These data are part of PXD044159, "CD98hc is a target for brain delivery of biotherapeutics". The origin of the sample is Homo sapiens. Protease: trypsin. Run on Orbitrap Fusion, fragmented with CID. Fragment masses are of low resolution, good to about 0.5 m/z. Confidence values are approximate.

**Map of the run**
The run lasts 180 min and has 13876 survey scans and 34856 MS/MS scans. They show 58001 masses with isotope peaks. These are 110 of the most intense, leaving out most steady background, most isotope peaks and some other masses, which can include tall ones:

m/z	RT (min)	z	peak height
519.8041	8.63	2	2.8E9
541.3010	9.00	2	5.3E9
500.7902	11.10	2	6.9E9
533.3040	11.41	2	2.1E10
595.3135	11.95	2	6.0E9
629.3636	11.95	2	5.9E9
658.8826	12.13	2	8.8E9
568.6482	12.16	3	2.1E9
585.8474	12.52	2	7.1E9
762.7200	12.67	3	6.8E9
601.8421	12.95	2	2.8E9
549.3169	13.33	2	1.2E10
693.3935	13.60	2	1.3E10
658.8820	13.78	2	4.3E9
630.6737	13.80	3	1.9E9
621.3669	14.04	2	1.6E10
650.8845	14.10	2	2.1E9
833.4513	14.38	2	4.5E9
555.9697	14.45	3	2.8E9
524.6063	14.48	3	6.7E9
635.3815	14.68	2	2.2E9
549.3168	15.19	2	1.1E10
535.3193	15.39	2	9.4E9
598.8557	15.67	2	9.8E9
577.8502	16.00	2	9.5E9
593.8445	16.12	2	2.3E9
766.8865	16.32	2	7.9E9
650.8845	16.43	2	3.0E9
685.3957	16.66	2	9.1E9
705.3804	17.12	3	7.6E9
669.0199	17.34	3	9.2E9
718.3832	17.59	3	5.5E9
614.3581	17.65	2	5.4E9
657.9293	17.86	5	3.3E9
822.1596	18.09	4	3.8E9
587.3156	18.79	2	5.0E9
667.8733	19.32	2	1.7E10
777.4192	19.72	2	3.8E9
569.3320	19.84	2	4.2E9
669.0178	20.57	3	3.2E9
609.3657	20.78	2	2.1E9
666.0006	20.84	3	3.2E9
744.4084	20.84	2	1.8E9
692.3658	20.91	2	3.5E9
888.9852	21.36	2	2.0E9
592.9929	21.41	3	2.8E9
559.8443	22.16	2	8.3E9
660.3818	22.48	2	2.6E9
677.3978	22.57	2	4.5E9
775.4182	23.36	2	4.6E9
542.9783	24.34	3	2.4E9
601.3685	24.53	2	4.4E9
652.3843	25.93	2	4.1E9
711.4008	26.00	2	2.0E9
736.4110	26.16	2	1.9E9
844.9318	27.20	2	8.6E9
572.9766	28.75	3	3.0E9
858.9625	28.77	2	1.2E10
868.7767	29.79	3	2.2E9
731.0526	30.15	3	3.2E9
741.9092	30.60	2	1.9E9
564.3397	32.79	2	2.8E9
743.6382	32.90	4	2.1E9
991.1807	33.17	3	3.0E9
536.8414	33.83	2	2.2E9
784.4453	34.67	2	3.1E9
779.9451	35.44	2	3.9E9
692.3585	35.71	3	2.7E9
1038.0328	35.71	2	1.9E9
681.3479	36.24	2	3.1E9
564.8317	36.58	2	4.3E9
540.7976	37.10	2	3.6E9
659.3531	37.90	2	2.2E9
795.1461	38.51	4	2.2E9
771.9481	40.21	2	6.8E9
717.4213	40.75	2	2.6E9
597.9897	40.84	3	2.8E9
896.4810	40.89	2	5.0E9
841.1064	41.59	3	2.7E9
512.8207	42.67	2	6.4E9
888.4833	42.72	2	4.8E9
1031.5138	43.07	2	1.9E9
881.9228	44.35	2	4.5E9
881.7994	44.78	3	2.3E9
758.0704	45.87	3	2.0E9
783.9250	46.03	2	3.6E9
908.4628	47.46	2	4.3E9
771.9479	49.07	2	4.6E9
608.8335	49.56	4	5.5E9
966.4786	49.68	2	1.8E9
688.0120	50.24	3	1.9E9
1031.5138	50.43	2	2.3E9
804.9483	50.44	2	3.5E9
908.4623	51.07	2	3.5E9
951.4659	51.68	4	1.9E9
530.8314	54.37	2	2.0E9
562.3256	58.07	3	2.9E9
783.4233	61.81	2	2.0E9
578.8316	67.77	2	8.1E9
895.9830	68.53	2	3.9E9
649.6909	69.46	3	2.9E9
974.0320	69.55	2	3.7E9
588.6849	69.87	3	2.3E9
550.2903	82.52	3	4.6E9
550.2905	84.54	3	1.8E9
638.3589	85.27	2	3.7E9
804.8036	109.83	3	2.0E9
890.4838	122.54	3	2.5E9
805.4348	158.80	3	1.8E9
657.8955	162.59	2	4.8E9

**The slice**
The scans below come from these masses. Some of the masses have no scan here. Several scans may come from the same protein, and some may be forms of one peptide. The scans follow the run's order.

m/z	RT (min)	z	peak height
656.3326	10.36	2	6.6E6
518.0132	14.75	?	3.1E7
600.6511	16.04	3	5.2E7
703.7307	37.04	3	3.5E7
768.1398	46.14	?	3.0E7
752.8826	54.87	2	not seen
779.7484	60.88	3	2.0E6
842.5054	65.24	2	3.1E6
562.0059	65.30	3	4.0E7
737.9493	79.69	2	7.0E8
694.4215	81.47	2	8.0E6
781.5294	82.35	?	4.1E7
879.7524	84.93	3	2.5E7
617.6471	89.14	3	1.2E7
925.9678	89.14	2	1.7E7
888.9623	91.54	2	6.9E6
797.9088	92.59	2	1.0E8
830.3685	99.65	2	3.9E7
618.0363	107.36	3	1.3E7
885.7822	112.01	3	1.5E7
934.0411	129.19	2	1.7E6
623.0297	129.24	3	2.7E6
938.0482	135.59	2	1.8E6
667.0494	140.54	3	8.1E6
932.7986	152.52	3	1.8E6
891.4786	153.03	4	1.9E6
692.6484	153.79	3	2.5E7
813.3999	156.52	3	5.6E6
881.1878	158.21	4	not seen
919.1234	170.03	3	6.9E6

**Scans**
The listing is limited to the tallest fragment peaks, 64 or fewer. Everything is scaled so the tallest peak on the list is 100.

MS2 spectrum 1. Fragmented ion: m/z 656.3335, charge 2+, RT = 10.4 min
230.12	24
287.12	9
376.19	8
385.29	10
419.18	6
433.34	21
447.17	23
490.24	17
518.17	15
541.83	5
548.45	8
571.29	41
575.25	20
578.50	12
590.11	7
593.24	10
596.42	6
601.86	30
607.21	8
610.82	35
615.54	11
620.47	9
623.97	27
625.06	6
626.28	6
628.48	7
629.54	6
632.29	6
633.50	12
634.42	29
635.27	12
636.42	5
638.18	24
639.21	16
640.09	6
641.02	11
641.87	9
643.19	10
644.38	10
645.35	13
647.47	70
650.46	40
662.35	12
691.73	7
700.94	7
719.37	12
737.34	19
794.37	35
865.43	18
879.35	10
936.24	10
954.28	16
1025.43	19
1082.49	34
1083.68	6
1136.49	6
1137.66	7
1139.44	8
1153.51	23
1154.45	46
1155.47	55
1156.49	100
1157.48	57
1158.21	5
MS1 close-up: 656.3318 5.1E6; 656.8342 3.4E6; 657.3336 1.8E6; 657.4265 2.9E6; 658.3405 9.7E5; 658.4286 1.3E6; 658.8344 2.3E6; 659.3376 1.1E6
Fragment matches: 376.19 = y1 +K[+229.1629] | 593.24 = y3 +C[+57.0215]G | 650.46 = y4 +G | 737.34 = y5 +S | 794.37 = y6 +G | 865.43 = y7 +A | 1025.43 = y8 +C[+57.0215] | 287.12 = b1 +[+229.1629]-G | 447.17 = b2 +C[+57.0215] | 518.17 = b3 +A | 662.35 = b5 +GS | 879.35 = b7 +GC[+57.0215] | 936.24 = b8 +G | 632.29 = y4-H2O | 419.18 = a2 | 490.24 = a3 | 433.34 = y2 or y7²⁺ | 575.25 = b4 or y3-H2O | 719.37 = b6 or y5-H2O | 647.47 = precursor-H2O²⁺
Match: [+229.1629]-GC[+57.0215]AGSGC[+57.0215]GK[+229.1629]
ID confidence: 99%
Protein: Collagen alpha-1(IV) chain (COL4A1, P02462)

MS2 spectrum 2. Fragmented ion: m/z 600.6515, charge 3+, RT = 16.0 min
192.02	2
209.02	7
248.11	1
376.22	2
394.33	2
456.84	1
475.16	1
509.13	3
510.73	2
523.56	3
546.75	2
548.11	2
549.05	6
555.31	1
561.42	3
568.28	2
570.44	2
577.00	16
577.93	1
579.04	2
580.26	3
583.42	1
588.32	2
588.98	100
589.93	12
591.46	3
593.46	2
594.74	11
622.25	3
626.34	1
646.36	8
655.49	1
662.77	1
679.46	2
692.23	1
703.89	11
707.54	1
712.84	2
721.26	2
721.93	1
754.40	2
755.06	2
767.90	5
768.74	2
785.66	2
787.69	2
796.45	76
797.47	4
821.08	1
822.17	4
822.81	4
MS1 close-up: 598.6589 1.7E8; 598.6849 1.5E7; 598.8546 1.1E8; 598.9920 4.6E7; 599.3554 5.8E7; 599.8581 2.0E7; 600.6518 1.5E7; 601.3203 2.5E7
Fragment matches: 376.22 = y1 +K[+229.1629] | 561.42 = y8²⁺ | 646.36 = y10²⁺ +LG | 767.90 = y12²⁺ +QD | 796.45 = y13²⁺ +G | 577.00 = y14³⁺ +H | 209.02 = b2 +AH | 509.13 = b5 +GQD | 622.25 = b6 +L | 703.89 = y11²⁺ or b14-H2O²⁺ | 594.74 = precursor-H2O³⁺
Match: AHGQDLGTAGSC[+57.0215]LRK[+229.1629]
ID confidence: 99%
Protein: Collagen alpha-1(IV) chain (COL4A1, P02462)

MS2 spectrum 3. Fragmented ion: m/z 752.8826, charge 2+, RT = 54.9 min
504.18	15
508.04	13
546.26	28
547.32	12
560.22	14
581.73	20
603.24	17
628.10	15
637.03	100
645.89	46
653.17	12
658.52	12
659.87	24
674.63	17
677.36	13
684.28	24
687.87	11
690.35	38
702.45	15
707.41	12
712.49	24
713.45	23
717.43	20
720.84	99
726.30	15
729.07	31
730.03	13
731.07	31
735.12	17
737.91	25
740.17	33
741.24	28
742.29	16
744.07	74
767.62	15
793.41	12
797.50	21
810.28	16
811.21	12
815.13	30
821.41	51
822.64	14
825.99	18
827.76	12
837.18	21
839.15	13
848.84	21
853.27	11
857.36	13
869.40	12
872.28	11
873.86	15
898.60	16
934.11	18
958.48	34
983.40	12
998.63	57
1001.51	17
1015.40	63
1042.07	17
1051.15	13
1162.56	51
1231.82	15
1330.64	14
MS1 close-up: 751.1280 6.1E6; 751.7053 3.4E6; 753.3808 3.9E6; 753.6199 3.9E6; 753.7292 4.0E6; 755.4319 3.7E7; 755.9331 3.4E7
Fragment matches: none
Match: not identified

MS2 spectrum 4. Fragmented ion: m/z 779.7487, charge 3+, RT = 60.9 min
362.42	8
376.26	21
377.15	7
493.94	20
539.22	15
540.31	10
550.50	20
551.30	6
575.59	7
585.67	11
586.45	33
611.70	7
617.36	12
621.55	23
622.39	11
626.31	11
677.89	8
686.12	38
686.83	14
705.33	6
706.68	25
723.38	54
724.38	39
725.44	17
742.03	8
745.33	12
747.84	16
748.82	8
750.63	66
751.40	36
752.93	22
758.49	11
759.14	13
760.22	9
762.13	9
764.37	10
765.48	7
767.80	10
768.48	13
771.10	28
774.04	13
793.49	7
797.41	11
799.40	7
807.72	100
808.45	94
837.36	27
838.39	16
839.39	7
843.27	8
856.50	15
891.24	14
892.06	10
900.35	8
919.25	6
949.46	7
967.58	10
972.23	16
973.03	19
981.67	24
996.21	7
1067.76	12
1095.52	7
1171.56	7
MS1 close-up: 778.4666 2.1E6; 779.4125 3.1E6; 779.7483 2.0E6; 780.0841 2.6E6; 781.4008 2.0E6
Fragment matches: 376.26 = y1 +K[+229.1629] | 539.22 = y2 +Y | 626.31 = y3 +S | 723.38 = y4 +P | 362.42 = y4²⁺ | 837.36 = y5 +N | 1095.52 = y7 +EE | 843.27 = y13²⁺ | 1171.56 = b9 | 586.45 = b9²⁺ | 686.12 = b11²⁺ +AE | 750.63 = b12²⁺ +E | 807.72 = b13²⁺ +N | 856.50 = b14²⁺ +P | 900.35 = b15²⁺ +S | 981.67 = b16²⁺ +Y | 705.33 = y4-H2O | 949.46 = y6-NH3 | 742.03 = b12-H2O²⁺ | 774.04 = precursor-H2O³⁺ | 377.15 = y1 13C | 838.39 = y5 13C
Match: [+229.1629]-HLATGN[+0.9840]YLAAEENPSYK[+229.1629]
ID confidence: 35%
Alternative assignments: [+229.1629]-HLATGNYLAAEENPSYK[+229.1629] with an M+1 precursor (prob. 30%); [+229.1629]-HLATGNYLAAEEN[+0.9840]PSYK[+229.1629] (prob. 20%)
Protein: Inositol 1,4,5-trisphosphate-gated calcium channel ITPR3 (ITPR3, Q14573)

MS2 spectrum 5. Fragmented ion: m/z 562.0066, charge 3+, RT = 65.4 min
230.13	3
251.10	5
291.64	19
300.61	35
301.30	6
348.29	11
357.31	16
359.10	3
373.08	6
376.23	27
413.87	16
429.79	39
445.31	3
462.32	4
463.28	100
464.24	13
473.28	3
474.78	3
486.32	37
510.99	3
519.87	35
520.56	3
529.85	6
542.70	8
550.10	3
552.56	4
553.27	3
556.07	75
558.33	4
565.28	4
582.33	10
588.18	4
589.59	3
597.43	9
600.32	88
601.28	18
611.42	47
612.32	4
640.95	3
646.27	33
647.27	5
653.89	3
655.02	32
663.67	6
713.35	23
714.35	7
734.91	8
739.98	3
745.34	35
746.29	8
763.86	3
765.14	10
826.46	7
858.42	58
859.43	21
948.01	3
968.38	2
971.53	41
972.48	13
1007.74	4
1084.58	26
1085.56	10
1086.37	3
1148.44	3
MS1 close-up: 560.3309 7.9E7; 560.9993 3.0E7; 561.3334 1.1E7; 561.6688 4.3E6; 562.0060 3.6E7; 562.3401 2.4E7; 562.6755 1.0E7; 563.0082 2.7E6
Fragment matches: 376.23 = y1 +K[+229.1629] | 463.28 = y2 +S | 600.32 = y3 +H | 300.61 = y3²⁺ | 713.35 = y4 +I | 357.31 = y4²⁺ | 826.46 = y5 +I | 413.87 = y5²⁺ | 519.87 = y7²⁺ +VI | 359.10 = b1 +[+229.1629]-E | 646.27 = b4 +ATD | 745.34 = b5 +V | 373.08 = b5²⁺ | 858.42 = b6 +I | 429.79 = b6²⁺ | 971.53 = b7 +I | 486.32 = b7²⁺ | 1084.58 = b8 +I | 542.70 = b8²⁺ | 611.42 = b9²⁺ +H | 655.02 = b10²⁺ +S | 445.31 = y2-H2O | 582.33 = y3-H2O | 556.07 = precursor-H2O³⁺ | 464.24 = y2 13C | 601.28 = y3 13C | 647.27 = b4 13C | 714.35 = y4 13C | 746.29 = b5 13C | 859.43 = b6 13C | 972.48 = b7 13C | 1085.56 = b8 13C
Match: [+229.1629]-EATDVIIIHSK[+229.1629]
ID confidence: 99%
Protein: Aminopeptidase N (ANPEP, P15144)

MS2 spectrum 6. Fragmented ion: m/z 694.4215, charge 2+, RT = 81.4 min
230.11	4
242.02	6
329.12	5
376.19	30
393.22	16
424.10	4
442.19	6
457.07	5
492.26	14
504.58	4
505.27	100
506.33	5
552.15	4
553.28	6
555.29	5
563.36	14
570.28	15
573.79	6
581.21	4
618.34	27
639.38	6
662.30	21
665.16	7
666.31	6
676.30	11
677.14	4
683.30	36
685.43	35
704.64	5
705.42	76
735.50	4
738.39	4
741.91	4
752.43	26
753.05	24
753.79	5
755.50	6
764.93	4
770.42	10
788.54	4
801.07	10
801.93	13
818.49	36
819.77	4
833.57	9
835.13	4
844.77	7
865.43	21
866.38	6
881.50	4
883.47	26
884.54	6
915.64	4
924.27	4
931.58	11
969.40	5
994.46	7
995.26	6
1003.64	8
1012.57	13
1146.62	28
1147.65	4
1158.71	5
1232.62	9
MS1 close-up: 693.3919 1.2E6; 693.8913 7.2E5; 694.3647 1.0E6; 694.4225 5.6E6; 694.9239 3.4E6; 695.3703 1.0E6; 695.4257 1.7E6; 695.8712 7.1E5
Fragment matches: 376.19 = y1 +K[+229.1629] | 505.27 = y2 +E | 618.34 = y3 +L | 705.42 = y4 +S | 818.49 = y5 +L | 931.58 = y6 +L | 1146.62 = y8 +SQ | 573.79 = y8²⁺ | 242.02 = b2 +LQ | 329.12 = b3 +S | 570.28 = b5 +QL | 683.30 = b6 +L | 770.42 = b7 +S | 883.47 = b8 +L | 1012.57 = b9 +E | 553.28 = b5-NH3 | 752.43 = b7-H2O | 865.43 = b8-H2O | 994.46 = b9-H2O | 685.43 = precursor-H2O²⁺ | 506.33 = y2 13C | 884.54 = b8 13C | 1147.65 = y8 13C
Match: LQSQLLSLEK[+229.1629]
ID confidence: 50%
Alternative assignments: LQSQLLSIEK[+229.1629] (prob. 50%)
Protein: Dynamin-2 (DNM2, P50570) (or a close relative)

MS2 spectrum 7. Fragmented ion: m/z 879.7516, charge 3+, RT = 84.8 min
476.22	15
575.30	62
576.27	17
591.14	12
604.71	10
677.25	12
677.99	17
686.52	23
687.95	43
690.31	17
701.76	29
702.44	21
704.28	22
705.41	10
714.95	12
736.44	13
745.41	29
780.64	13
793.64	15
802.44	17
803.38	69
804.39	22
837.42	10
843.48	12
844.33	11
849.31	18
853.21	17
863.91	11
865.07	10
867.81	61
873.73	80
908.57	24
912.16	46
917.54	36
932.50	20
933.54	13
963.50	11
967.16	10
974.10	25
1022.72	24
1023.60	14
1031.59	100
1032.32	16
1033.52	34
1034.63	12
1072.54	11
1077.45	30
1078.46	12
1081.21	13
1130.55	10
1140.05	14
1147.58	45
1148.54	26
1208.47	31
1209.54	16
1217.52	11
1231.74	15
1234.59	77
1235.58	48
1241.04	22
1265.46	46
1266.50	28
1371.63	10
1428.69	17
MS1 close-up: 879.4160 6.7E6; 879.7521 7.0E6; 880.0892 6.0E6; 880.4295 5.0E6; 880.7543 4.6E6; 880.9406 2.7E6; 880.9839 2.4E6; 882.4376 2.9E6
Fragment matches: 476.22 = y4 | 575.30 = y5 +V | 690.31 = y6 +D | 932.50 = y8 +EI | 1033.52 = y9 +T | 1147.58 = y10 +N | 1234.59 = y11 +S | 1371.63 = y12 +H | 686.52 = y12²⁺ | 1428.69 = y13 +G | 714.95 = y13²⁺ | 780.64 = y14²⁺ +M | 837.42 = y15²⁺ +N | 967.16 = y17²⁺ +VC[+57.0215] | 591.14 = b3 +[+229.1629]-NSC[+57.0215] | 704.28 = b4 +I | 963.50 = b6 +VC[+57.0215] | 1077.45 = b7 +N | 1208.47 = b8 +M | 1265.46 = b9 +G | 701.76 = b10²⁺ +H | 745.41 = b11²⁺ +S | 802.44 = b12²⁺ +N | 974.10 = b15²⁺ +TEI | 1031.59 = b16²⁺ +D | 1081.21 = b17²⁺ +V | 1231.74 = b20²⁺ +TSL | 1130.55 = y10-NH3 | 1217.52 = y11-NH3 | 803.38 = y7 or b5 | 908.57 = b14-H2O²⁺ or y16-H2O²⁺ | 917.54 = y16²⁺ or b14²⁺ | 873.73 = precursor-H2O³⁺ | 576.27 = y5 13C | 705.41 = b4 13C | 933.54 = y8 13C | 1034.63 = y9 13C | 1078.46 = b7 13C | 1148.54 = y10 13C | 1209.54 = b8 13C | 1235.58 = y11 13C | 1266.50 = b9 13C
Match: [+229.1629]-NSC[+57.0215]IVC[+57.0215]NMGHSNTEIDVTSLR with an M+1 precursor
ID confidence: 90%
Protein: S-adenosylhomocysteine hydrolase-like protein 1 (AHCYL1, O43865)

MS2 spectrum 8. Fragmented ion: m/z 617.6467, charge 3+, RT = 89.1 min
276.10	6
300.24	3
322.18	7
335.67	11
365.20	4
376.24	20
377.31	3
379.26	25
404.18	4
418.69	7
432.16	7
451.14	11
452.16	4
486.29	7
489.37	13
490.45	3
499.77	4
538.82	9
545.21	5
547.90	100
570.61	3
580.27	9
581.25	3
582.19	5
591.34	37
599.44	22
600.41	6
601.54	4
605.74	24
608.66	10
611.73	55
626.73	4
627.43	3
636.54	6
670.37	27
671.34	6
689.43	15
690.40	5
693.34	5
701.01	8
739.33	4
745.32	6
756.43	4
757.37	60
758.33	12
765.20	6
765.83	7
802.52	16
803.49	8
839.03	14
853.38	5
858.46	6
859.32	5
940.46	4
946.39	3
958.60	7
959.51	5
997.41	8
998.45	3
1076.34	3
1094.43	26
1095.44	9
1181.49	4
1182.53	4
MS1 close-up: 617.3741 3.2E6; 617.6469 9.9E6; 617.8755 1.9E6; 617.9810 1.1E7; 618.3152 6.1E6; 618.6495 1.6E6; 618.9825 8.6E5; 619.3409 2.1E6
Fragment matches: 322.18 = y2 +FR | 451.14 = y3 +E | 580.27 = y4 +E | 693.34 = y5 +L | 853.38 = y6 +C[+57.0215] | 940.46 = y7 +S | 997.41 = y8 +G | 1094.43 = y9 +P | 547.90 = y9²⁺ | 1181.49 = y10 +S | 591.34 = y10²⁺ | 626.73 = y11²⁺ +A | 486.29 = b3 +[+229.1629]-GQA | 599.44 = b4 +L | 670.37 = b5 +A | 335.67 = b5²⁺ | 757.37 = b6 +S | 379.26 = b6²⁺ | 701.01 = b12²⁺ | 839.03 = b14²⁺ +EF | 538.82 = y9-H2O²⁺ | 611.73 = precursor-H2O³⁺ | 452.16 = y3 13C | 600.41 = b4 13C | 671.34 = b5 13C | 758.33 = b6 13C | 1095.44 = y9 13C
Match: [+229.1629]-GQALASPGSC[+57.0215]LEEFR
ID confidence: 99%
Protein: Collagen alpha-1(IV) chain (COL4A1, P02462) (or a close relative)

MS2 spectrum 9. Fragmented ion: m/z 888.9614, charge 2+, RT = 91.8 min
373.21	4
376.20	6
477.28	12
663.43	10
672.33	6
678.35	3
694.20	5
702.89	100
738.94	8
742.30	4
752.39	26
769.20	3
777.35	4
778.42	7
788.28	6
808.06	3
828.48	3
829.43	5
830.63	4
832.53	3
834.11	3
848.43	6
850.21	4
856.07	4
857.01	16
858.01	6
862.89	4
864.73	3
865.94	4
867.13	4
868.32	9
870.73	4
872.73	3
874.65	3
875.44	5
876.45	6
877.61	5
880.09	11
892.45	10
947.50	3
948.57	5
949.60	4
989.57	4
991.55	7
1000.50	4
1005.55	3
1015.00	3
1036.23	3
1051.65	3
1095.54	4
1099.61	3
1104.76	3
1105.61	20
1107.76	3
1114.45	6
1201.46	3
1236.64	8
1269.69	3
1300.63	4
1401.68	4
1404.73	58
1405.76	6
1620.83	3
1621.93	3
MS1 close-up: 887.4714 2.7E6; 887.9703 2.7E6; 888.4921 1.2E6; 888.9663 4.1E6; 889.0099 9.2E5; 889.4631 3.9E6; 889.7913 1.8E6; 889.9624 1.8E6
Fragment matches: 376.20 = y1 +K[+229.1629] | 477.28 = y2 +T | 663.43 = y4 +SV | 778.42 = y5 +D | 892.45 = y6 +N | 991.55 = y7 +V | 1105.61 = y8 +N | 1236.64 = y9 +M | 1404.73 = y11 +PA | 702.89 = y11²⁺ | 752.39 = y12²⁺ +V | 832.53 = y13²⁺ +C[+57.0215] | 373.21 = b3 +LC[+57.0215]V | 672.33 = b6 +PAM | 1114.45 = b10 | 1201.46 = b11 +S | 1300.63 = b12 +V | 1401.68 = b13 +T | 875.44 = y6-NH3 | 868.32 = b8-NH3 | 880.09 = precursor-H2O²⁺ | 1405.76 = y11 13C
Match: LC[+57.0215]VPAMNVNDSVTK[+229.1629]
ID confidence: 99%
Protein: S-adenosylhomocysteine hydrolase-like protein 1 (AHCYL1, O43865) (or a close relative)

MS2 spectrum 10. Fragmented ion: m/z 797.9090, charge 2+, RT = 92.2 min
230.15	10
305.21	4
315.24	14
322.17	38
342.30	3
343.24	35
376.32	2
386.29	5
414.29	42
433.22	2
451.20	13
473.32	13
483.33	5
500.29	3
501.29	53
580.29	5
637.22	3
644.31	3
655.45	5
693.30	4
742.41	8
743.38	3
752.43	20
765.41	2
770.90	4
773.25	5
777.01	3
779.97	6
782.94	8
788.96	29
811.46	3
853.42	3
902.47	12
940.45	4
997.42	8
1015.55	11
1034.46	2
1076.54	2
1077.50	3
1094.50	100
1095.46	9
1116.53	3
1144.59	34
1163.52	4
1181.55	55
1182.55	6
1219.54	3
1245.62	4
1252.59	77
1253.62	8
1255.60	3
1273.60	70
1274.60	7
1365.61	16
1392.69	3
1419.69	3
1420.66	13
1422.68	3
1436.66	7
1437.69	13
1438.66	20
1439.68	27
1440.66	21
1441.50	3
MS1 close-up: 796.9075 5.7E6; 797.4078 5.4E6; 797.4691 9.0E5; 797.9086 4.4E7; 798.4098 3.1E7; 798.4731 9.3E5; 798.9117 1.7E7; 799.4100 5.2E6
Relative to scan 8, the neutral mass is about 256.11 Da lighter. Recurring here: scan 8's y2, y3, y5, y6, y7, y8, y9 and y10. Moved by the same mass: scan 8's b4 to 343.24 (b1 here), b5 to 414.29 (b2 here), b6 to 501.29 (b3 here).
Fragment matches: 322.17 = y2 +FR | 451.20 = y3 +E | 693.30 = y5 +LE | 853.42 = y6 +C[+57.0215] | 940.45 = y7 +S | 997.42 = y8 +G | 1094.50 = y9 +P | 1181.55 = y10 +S | 1252.59 = y11 +A | 343.24 = b1 +[+229.1629]-L | 414.29 = b2 +A | 501.29 = b3 +S | 655.45 = b5 +PG | 742.41 = b6 +S | 902.47 = b7 +C[+57.0215] | 1015.55 = b8 +L | 1144.59 = b9 +E | 1273.60 = b10 +E | 1420.66 = b11 +F | 305.21 = y2-NH3 | 433.22 = y3-H2O | 1076.54 = y9-H2O | 1077.50 = y9-NH3 | 1163.52 = y10-H2O | 483.33 = b3-H2O | 1255.60 = b10-H2O | 315.24 = a1 | 386.29 = a2 | 473.32 = a3 | 1116.53 = a9 | 1245.62 = a10 | 1392.69 = a11 | 788.96 = precursor-H2O²⁺ | 743.38 = b6 13C | 1095.46 = y9 13C | 1182.55 = y10 13C | 1253.62 = y11 13C | 1274.60 = b10 13C
Match: [+229.1629]-LASPGSC[+57.0215]LEEFR
ID confidence: 99%
Protein: Collagen alpha-1(IV) chain (COL4A1, P02462) (or a close relative)

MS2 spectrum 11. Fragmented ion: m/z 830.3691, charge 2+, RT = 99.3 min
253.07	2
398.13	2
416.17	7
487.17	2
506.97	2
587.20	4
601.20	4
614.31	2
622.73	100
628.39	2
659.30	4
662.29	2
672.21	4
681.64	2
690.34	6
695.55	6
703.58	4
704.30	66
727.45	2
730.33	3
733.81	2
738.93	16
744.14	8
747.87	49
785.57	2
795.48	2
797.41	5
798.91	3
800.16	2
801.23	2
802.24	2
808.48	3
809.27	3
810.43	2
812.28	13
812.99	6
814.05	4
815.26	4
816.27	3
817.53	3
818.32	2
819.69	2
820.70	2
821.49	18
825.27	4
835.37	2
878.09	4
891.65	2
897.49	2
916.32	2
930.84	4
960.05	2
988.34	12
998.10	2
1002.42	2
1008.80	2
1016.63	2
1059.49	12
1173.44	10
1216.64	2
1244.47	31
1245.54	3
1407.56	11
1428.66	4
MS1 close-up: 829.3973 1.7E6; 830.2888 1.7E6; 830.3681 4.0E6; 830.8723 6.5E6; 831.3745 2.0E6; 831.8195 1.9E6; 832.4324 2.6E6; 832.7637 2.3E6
Fragment matches: 253.07 = y2 +SF | 416.17 = y3 +Y | 487.17 = y4 +A | 601.20 = y5 +N | 672.21 = y6 +A | 835.37 = y7 +Y | 825.27 = b5 | 988.34 = b6 +Y | 1059.49 = b7 +A | 1173.44 = b8 +N | 1244.47 = b9 +A | 1407.56 = b10 +Y | 797.41 = a5 | 821.49 = precursor-H2O²⁺ | 1245.54 = b9 13C
Match: [+229.1629]-GTC[+57.0215]NYYANAYSF
ID confidence: 99%
Protein: Collagen alpha-1(IV) chain (COL4A1, P02462)

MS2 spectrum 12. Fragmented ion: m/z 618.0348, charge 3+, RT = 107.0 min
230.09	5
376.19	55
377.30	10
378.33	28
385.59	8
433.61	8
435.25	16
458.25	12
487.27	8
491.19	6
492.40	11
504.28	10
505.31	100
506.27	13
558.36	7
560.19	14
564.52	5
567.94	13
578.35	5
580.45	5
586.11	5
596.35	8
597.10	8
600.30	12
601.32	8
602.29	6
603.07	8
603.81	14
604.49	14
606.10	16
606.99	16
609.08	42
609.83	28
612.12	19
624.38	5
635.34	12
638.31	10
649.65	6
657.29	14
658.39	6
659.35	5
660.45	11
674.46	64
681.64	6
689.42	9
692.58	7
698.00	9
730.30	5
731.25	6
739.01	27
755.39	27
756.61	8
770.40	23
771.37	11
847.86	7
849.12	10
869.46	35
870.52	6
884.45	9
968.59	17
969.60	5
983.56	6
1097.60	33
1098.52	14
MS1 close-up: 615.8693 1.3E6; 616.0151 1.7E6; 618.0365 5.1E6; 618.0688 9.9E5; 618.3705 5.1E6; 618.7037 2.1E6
Fragment matches: 376.19 = y1 +K[+229.1629] | 505.31 = y2 +E | 755.39 = y4 +HI | 378.33 = y4²⁺ | 884.45 = y5 +E | 983.56 = y6 +V | 492.40 = y6²⁺ | 698.00 = y10²⁺ | 458.25 = b2 +[+229.1629]-LD | 657.29 = b4 +QA | 770.40 = b5 +L | 869.46 = b6 +V | 435.25 = b6²⁺ | 968.59 = b7 +V | 1097.60 = b8 +E | 674.46 = b10²⁺ +HI | 739.01 = b11²⁺ +E | 487.27 = y2-H2O | 600.30 = y3-H2O | 609.08 = b9-H2O²⁺ | 558.36 = a3 | 612.12 = precursor-H2O³⁺ | 377.30 = y1 13C | 506.27 = y2 13C | 658.39 = b4 13C | 771.37 = b5 13C | 870.52 = b6 13C | 969.60 = b7 13C | 1098.52 = b8 13C
Match: [+229.1629]-LDQALVVEHIEK[+229.1629]
ID confidence: 99%
Protein: RAS guanyl-releasing protein 2 (RASGRP2, Q7LDG7)

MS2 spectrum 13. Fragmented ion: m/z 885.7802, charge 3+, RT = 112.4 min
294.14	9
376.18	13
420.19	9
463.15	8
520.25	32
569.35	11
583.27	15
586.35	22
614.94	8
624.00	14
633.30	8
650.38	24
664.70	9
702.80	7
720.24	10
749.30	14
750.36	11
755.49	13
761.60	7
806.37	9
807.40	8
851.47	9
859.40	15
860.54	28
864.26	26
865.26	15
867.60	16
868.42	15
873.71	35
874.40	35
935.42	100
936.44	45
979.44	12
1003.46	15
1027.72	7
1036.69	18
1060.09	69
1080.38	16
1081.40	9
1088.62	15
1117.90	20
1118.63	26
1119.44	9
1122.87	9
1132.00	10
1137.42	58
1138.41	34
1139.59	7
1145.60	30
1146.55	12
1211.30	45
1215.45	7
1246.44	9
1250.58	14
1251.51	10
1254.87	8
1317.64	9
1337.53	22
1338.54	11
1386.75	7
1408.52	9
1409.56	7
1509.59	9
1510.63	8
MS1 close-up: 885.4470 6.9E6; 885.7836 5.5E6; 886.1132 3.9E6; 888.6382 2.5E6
Fragment matches: none
Match: no confident match

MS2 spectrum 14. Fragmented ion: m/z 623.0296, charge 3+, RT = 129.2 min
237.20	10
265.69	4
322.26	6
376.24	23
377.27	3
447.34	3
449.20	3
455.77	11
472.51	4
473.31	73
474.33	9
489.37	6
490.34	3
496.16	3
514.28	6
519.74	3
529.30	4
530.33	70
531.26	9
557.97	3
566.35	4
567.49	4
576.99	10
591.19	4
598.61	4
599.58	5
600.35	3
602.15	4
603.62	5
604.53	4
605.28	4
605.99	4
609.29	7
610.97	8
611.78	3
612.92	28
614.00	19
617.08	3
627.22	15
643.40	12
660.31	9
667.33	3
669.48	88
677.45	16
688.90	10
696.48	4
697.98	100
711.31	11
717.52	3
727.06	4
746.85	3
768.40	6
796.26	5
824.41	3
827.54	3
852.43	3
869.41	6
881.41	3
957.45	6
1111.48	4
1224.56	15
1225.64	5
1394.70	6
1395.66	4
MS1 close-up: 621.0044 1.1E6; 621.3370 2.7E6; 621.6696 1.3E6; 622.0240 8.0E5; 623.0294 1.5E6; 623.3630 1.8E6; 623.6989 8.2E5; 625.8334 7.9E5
Fragment matches: 376.24 = y1 +K[+229.1629] | 473.31 = y2 +P | 237.20 = y2²⁺ | 530.33 = y3 +G | 265.69 = y3²⁺ | 643.40 = y4 +L | 322.26 = y4²⁺ | 455.77 = y7²⁺ +PGL | 677.45 = y11²⁺ | 727.06 = y12²⁺ +V | 869.41 = y15²⁺ +LAT | 514.28 = b5 | 627.22 = b6 +L | 957.45 = b9 +SDQ | 1111.48 = b11 +PG | 1224.56 = b12 +L | 612.92 = b12²⁺ | 669.48 = b13²⁺ +L | 1394.70 = b14 +G | 697.98 = b14²⁺ | 496.16 = b5-H2O | 609.29 = b6-H2O | 660.31 = b13-H2O²⁺ | 688.90 = b14-H2O²⁺ | 377.27 = y1 13C | 474.33 = y2 13C | 531.26 = y3 13C | 1225.64 = b12 13C | 1395.66 = b14 13C
Match: ELATVLSDQPGLLGPK[+229.1629]
ID confidence: 99%
Protein: Nck-associated protein 1 (NCKAP1, Q9Y2A7)

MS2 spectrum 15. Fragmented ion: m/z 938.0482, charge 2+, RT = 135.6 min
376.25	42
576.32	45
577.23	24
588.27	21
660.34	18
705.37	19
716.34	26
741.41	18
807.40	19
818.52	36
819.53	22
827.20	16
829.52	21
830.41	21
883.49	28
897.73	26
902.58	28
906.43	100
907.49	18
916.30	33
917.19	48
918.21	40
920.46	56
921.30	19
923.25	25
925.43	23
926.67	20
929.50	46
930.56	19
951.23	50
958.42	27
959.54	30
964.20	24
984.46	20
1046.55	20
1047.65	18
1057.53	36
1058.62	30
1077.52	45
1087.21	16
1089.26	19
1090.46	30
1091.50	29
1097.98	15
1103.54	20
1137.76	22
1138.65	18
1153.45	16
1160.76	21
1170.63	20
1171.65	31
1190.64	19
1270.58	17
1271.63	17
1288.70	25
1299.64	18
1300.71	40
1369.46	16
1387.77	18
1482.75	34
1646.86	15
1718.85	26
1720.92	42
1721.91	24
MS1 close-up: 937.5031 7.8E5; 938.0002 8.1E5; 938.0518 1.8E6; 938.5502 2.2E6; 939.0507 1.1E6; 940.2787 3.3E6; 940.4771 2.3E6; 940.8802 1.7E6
Fragment matches: 376.25 = y1 +K[+229.1629] | 576.32 = y3 +SL | 705.37 = y4 +E | 818.52 = y5 +L | 1046.55 = y7 +EV | 588.27 = b3 +[+229.1629]-TQE | 716.34 = b4 +Q | 829.52 = b5 +L | 958.42 = b6 +E | 1057.53 = b7 +V | 1170.63 = b8 +L | 1299.64 = b9 +E | 1482.75 = b11-NH3 | 1271.63 = a9 | 819.53 = y5 13C | 1058.62 = b7 13C
Match: [+229.1629]-TQEQLEVLESLK[+229.1629]
ID confidence: 99%
Protein: Huntingtin-interacting protein 1 (HIP1, O00291)

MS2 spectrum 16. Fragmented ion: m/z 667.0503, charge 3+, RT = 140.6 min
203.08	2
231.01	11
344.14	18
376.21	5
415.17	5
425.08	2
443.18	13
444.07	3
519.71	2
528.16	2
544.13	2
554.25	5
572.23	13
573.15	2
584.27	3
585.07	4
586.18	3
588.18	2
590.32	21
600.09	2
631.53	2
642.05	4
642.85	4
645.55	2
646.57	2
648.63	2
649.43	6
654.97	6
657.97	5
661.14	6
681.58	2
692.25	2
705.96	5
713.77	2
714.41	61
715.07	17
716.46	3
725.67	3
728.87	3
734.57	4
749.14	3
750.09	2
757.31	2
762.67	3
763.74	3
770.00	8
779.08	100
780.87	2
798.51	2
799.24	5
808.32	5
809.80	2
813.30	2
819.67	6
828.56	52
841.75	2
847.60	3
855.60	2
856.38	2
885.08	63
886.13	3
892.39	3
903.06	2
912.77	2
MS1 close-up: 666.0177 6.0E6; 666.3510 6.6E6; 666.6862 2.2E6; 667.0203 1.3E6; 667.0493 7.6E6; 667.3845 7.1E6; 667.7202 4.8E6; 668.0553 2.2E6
Fragment matches: 376.21 = y1 +K[+229.1629] | 714.41 = y10²⁺ | 779.08 = y11²⁺ +E | 828.56 = y12²⁺ +V | 885.08 = y13²⁺ +L | 590.32 = y13³⁺ | 231.01 = b2 +TE | 344.14 = b3 +L | 443.18 = b4 +V | 572.23 = b5 +E | 554.25 = b5-H2O | 203.08 = a2 | 444.07 = b4 13C | 573.15 = b5 13C
Match: TELVEPTEYLVVHLK[+229.1629]
ID confidence: 99%
Protein: Aminopeptidase N (ANPEP, P15144)

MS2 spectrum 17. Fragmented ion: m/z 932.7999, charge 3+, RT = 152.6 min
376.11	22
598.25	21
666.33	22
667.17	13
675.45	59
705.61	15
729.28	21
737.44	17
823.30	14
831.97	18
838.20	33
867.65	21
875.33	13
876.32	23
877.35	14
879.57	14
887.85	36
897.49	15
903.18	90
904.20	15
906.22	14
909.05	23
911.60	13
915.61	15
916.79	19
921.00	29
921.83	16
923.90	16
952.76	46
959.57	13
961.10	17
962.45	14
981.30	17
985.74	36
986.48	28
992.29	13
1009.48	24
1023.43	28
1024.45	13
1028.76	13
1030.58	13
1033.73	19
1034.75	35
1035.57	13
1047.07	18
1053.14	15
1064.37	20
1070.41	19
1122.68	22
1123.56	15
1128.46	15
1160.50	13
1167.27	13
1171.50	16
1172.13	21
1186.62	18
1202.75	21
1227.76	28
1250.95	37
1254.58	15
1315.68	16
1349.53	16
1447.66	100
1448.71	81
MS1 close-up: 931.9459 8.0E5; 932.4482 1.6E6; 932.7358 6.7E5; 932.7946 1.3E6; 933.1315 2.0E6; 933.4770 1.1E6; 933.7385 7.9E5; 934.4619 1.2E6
Fragment matches: 729.28 = y7 | 876.32 = y8 +F | 1023.43 = y9 +F | 1447.66 = y13 | 903.18 = y14²⁺ +K[+229.1629] | 952.76 = y15²⁺ +V | 1009.48 = y16²⁺ +L | 1254.58 = y20²⁺ | 992.29 = b8 | 1349.53 = b9 +K[+229.1629] | 675.45 = b9²⁺ | 838.20 = b12²⁺ +PDI | 887.85 = b13²⁺ +V | 961.10 = b14²⁺ +F | 1034.75 = b15²⁺ +F | 1171.50 = b18²⁺ +GES | 1227.76 = b19²⁺ +L | 877.35 = y8 13C | 1024.45 = y9 13C | 1448.71 = y13 13C
Match: C[+57.0215]EDC[+57.0215]QSLVK[+229.1629]PDIVFFGESLPAR
ID confidence: 99%
Protein: NAD-dependent protein deacetylase sirtuin-2 (SIRT2, Q8IXJ6)

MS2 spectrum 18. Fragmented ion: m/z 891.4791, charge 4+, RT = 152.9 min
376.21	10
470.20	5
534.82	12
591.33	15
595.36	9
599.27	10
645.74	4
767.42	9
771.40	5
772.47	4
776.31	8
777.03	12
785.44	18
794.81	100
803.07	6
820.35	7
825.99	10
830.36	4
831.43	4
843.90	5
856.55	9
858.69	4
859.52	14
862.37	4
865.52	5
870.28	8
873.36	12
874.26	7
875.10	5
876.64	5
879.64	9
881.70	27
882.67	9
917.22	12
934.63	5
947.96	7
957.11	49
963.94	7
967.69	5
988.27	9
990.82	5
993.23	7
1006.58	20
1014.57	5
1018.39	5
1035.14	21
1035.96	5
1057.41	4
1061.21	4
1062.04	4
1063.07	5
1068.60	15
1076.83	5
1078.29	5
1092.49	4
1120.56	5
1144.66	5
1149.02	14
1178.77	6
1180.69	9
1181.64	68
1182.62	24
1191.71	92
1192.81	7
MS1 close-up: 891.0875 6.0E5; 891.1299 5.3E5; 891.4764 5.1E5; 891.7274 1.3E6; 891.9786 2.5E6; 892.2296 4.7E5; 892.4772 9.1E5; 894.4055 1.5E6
Fragment matches: 376.21 = y1 +K[+229.1629] | 957.11 = y15²⁺ | 1006.58 = y16²⁺ +V | 1035.14 = y17²⁺ +G | 1191.71 = y20²⁺ +PES | 794.81 = y20³⁺ | 785.44 = b5 | 1068.60 = b8 +PDA | 534.82 = b8²⁺ | 1181.64 = b9 +I | 591.33 = b9²⁺ | 825.99 = b14²⁺ | 767.42 = b5-H2O | 865.52 = b6-NH3 | 881.70 = b15-H2O²⁺ | 595.36 = y8²⁺ or y14³⁺ | 1182.62 = b9 13C
Match: [+229.1629]-ELQNAPDAIPESGVEPPALDTAWVEATRK[+229.1629]
ID confidence: 99%
Protein: COP9 signalosome complex subunit 1 (GPS1, Q13098)

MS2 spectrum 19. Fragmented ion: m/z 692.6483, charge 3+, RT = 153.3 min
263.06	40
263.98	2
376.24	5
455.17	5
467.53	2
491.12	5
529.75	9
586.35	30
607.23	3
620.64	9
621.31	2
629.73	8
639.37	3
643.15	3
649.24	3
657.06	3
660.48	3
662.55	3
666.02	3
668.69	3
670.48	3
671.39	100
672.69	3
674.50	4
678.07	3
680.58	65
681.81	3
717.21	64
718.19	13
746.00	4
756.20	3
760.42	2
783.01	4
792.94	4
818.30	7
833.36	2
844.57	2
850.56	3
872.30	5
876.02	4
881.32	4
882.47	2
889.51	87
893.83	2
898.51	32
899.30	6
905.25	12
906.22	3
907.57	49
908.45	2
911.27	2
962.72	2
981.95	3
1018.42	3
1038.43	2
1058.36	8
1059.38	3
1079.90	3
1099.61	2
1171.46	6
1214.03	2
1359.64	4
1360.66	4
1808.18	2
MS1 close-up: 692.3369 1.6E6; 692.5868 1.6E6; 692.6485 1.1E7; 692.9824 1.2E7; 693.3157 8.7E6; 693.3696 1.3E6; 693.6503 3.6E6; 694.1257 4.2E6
Fragment matches: 263.06 = y2 +PM[+15.9949] | 491.12 = y4 +PM | 717.21 = y6 +PE | 818.30 = y7 +T | 905.25 = y8 +S | 1018.42 = y9 +L | 872.30 = b5 | 1058.36 = b6 +W | 529.75 = b6²⁺ | 1171.46 = b7 +L | 586.35 = b7²⁺ | 629.73 = b8²⁺ +S | 1359.64 = b9 +T | 680.58 = b9²⁺ | 907.57 = b13²⁺ | 620.64 = b8-H2O²⁺ | 671.39 = b9-H2O²⁺ | 898.51 = b13-H2O²⁺ | 718.19 = y6 13C | 906.22 = y8 13C | 1059.38 = b6 13C | 1360.66 = b9 13C
Match: [+229.1629]-NDYSYWLSTPEPMPM[+15.9949]
ID confidence: 80%
Alternative assignments: [+229.1629]-NDYSYWLSTPEPMP[+15.9949]M (prob. 15%)
Protein: Collagen alpha-1(IV) chain (COL4A1, P02462) (or a close relative)

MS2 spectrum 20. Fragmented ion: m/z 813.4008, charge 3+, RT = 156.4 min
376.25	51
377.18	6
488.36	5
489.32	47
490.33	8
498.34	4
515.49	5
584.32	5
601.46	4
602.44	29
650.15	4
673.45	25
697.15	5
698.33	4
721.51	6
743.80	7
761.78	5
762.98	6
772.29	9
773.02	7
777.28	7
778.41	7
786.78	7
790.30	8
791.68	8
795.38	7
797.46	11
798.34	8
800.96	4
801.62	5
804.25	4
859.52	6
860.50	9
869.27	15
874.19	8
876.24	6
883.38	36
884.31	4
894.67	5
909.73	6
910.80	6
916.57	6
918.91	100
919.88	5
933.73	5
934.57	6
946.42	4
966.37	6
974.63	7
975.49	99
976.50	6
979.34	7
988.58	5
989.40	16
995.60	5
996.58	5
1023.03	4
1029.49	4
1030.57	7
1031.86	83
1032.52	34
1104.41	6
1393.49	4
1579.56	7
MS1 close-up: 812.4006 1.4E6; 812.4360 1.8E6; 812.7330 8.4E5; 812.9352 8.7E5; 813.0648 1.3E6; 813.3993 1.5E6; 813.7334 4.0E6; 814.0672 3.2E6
Fragment matches: 376.25 = y1 +K[+229.1629] | 489.32 = y2 +L | 602.44 = y3 +L | 673.45 = y4 +A | 859.52 = y5 +W | 916.57 = y6 +G | 650.15 = b3 +[+229.1629]-MEC[+57.0215] | 876.24 = b5 +PE | 989.40 = b6 +I | 1104.41 = b7 +D | 1393.49 = b9 +C[+57.0215]E | 761.78 = b10²⁺ +E | 1579.56 = b11 +G | 790.30 = b11²⁺ | 883.38 = b12²⁺ +W | 918.91 = b13²⁺ +A | 1031.86 = b15²⁺ +LL | 1023.03 = b15-H2O²⁺ | 377.18 = y1 13C
Match: [+229.1629]-MEC[+57.0215]PEIDC[+57.0215]EEGWALLK[+229.1629]
ID confidence: 99%
Protein: Antiviral innate immune response effector IFIT1 (IFIT1, P09914)

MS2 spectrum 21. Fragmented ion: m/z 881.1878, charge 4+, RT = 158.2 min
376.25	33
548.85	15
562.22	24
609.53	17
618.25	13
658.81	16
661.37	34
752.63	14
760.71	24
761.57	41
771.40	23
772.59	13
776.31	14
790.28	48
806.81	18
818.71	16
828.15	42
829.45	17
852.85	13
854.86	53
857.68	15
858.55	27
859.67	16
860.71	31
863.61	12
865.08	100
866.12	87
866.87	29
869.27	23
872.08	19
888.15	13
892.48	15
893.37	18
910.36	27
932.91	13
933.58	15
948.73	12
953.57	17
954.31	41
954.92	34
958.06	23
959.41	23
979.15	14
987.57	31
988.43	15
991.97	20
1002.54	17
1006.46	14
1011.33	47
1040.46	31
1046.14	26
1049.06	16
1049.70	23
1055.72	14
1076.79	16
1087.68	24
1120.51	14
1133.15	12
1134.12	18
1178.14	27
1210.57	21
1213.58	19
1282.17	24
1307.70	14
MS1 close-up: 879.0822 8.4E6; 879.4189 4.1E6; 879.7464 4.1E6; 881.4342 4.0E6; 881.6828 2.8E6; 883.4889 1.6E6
Fragment matches: 376.25 = y1 +K[+229.1629] | 562.22 = y3 +GE | 661.37 = y4 +V | 776.31 = y5 +D | 1040.46 = y7 +YT | 1210.57 = y9 +GI | 932.91 = y14²⁺ | 1120.51 = y17²⁺ +DFI | 1178.14 = y18²⁺ +D | 1213.58 = y19²⁺ +A | 1282.17 = y20²⁺ +H | 618.25 = b4 | 959.41 = b8 | 548.85 = b9²⁺ +H | 829.45 = b14²⁺ | 893.37 = b15²⁺ +Q | 958.06 = b16²⁺ +E | 790.28 = b20³⁺ | 828.15 = b21³⁺ +I | 987.57 = b25³⁺
Match: [+229.1629]-VM[+15.9949]AAAQAAHADDFIQEMEHGIYTDVGEK[+229.1629]
ID confidence: 90%
Protein: Antigen peptide transporter 2 (TAP2, Q03519)

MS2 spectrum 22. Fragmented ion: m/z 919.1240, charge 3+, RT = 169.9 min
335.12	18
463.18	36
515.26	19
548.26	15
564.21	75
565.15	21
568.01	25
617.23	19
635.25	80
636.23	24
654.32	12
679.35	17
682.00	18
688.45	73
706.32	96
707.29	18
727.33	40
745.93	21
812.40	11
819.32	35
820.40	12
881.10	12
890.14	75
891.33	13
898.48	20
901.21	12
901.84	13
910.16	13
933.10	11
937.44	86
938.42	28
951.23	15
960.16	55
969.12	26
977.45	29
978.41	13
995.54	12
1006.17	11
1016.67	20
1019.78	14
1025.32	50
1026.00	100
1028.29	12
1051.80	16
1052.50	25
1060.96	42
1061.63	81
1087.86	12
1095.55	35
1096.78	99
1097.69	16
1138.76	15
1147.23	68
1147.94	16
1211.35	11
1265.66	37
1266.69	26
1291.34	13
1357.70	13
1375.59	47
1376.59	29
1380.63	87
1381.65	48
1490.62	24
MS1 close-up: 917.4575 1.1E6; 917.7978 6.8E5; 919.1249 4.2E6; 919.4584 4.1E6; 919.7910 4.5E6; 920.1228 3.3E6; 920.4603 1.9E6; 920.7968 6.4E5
Fragment matches: 335.12 = y2 +C[+57.0215]R | 463.18 = y3 +Q | 564.21 = y4 +T | 635.25 = y5 +A | 706.32 = y6 +A | 819.32 = y7 +I | 977.45 = y9 +SA | 1375.59 = y12 +PDW | 688.45 = y12²⁺ | 1490.62 = y13 +D | 745.93 = y13²⁺ | 910.16 = y17²⁺ | 515.26 = b3 +[+229.1629]-GDL | 727.33 = b5 +PD | 937.44 = b7 +PI | 1095.55 = b9 +GT | 1265.66 = b11 +GL | 1380.63 = b12 +D | 890.14 = b15²⁺ +PDW | 969.12 = b17²⁺ +SA | 1026.00 = b18²⁺ +I | 1060.96 = b19²⁺ +A | 1096.78 = b20²⁺ +A | 1147.23 = b21²⁺ +T | 1211.35 = b22²⁺ +Q | 1291.34 = b23²⁺ +C[+57.0215] | 617.23 = y5-H2O | 679.35 = y12-H2O²⁺ | 1006.17 = y19-H2O²⁺ | 682.00 = b12-H2O²⁺ | 960.16 = b17-H2O²⁺ | 1016.67 = b18-H2O²⁺ | 881.10 = b15-H2O²⁺ or y16²⁺ | 565.15 = y4 13C | 636.23 = y5 13C | 707.29 = y6 13C | 820.40 = y7 13C | 938.42 = b7 13C | 978.41 = y9 13C | 1266.69 = b11 13C | 1376.59 = y12 13C | 1381.65 = b12 13C
Match: [+229.1629]-GDLPDPIGTGLDPDWSAIAATQC[+57.0215]R
ID confidence: 99%
Protein: Inositol 1,4,5-trisphosphate-gated calcium channel ITPR3 (ITPR3, Q14573)

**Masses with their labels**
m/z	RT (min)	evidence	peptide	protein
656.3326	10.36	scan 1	[+229.1629]-GC[+57.0215]AGSGC[+57.0215]GK[+229.1629]	COL4A1
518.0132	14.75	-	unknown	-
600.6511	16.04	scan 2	AHGQDLGTAGSC[+57.0215]LRK[+229.1629]	COL4A1
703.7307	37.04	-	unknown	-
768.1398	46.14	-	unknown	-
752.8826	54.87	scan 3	unknown	-
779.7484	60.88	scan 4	[+229.1629]-HLATGN[+0.9840]YLAAEENPSYK[+229.1629] (modification uncertain)	ITPR3
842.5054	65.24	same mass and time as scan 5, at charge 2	[+229.1629]-EATDVIIIHSK[+229.1629]	ANPEP
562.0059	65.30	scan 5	[+229.1629]-EATDVIIIHSK[+229.1629]	ANPEP
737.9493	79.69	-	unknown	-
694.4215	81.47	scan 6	LQSQLLSLEK[+229.1629] (I or L uncertain)	DNM2 (or a close relative)
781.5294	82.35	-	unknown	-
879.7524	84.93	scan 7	[+229.1629]-NSC[+57.0215]IVC[+57.0215]NMGHSNTEIDVTSLR with an M+1 precursor	AHCYL1
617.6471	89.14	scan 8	[+229.1629]-GQALASPGSC[+57.0215]LEEFR	COL4A1 (or a close relative)
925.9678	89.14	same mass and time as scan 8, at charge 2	[+229.1629]-GQALASPGSC[+57.0215]LEEFR	COL4A1 (or a close relative)
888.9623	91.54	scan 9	LC[+57.0215]VPAMNVNDSVTK[+229.1629]	AHCYL1 (or a close relative)
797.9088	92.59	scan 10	[+229.1629]-LASPGSC[+57.0215]LEEFR	COL4A1 (or a close relative)
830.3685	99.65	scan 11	[+229.1629]-GTC[+57.0215]NYYANAYSF	COL4A1
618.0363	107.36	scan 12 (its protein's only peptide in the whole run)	[+229.1629]-LDQALVVEHIEK[+229.1629]	RASGRP2 (rests on one peptide)
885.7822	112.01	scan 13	unknown	-
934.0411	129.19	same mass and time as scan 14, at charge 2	ELATVLSDQPGLLGPK[+229.1629]	NCKAP1
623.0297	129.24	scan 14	ELATVLSDQPGLLGPK[+229.1629]	NCKAP1
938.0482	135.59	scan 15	[+229.1629]-TQEQLEVLESLK[+229.1629]	HIP1
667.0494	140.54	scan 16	TELVEPTEYLVVHLK[+229.1629]	ANPEP
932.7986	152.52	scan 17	C[+57.0215]EDC[+57.0215]QSLVK[+229.1629]PDIVFFGESLPAR	SIRT2
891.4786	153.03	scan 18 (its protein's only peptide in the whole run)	[+229.1629]-ELQNAPDAIPESGVEPPALDTAWVEATRK[+229.1629]	GPS1 (rests on one peptide)
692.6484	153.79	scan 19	[+229.1629]-NDYSYWLSTPEPMPM[+15.9949] (site uncertain)	COL4A1 (or a close relative)
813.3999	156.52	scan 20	[+229.1629]-MEC[+57.0215]PEIDC[+57.0215]EEGWALLK[+229.1629]	IFIT1
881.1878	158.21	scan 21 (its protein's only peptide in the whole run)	[+229.1629]-VM[+15.9949]AAAQAAHADDFIQEMEHGIYTDVGEK[+229.1629]	TAP2 (rests on one peptide)
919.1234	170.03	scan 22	[+229.1629]-GDLPDPIGTGLDPDWSAIAATQC[+57.0215]R	ITPR3

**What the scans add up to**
- Scans 1, 2, 8, 10, 11 and 19: 6 peptides of Collagen alpha-1(IV) chain (COL4A1, P02462). These scans cover residues 30-38, 1482-1496, 1517-1531, 1595-1609 and 1620-1631 of its 1669 residues. 3 of the peptides could also come from a close relative.
- Scans 4 and 22: 2 peptides of Inositol 1,4,5-trisphosphate-gated calcium channel ITPR3 (ITPR3, Q14573). These scans cover residues 308-324 and 1704-1727 of its 2671 residues.
- Scans 5 and 16: 2 peptides of Aminopeptidase N (ANPEP, P15144). These scans cover residues 115-125 and 153-167 of its 967 residues.
- Scans 7 and 9: 2 peptides of S-adenosylhomocysteine hydrolase-like protein 1 (AHCYL1, O43865). These scans cover residues 271-284 and 390-410 of its 530 residues. 1 of the peptides could also come from a close relative.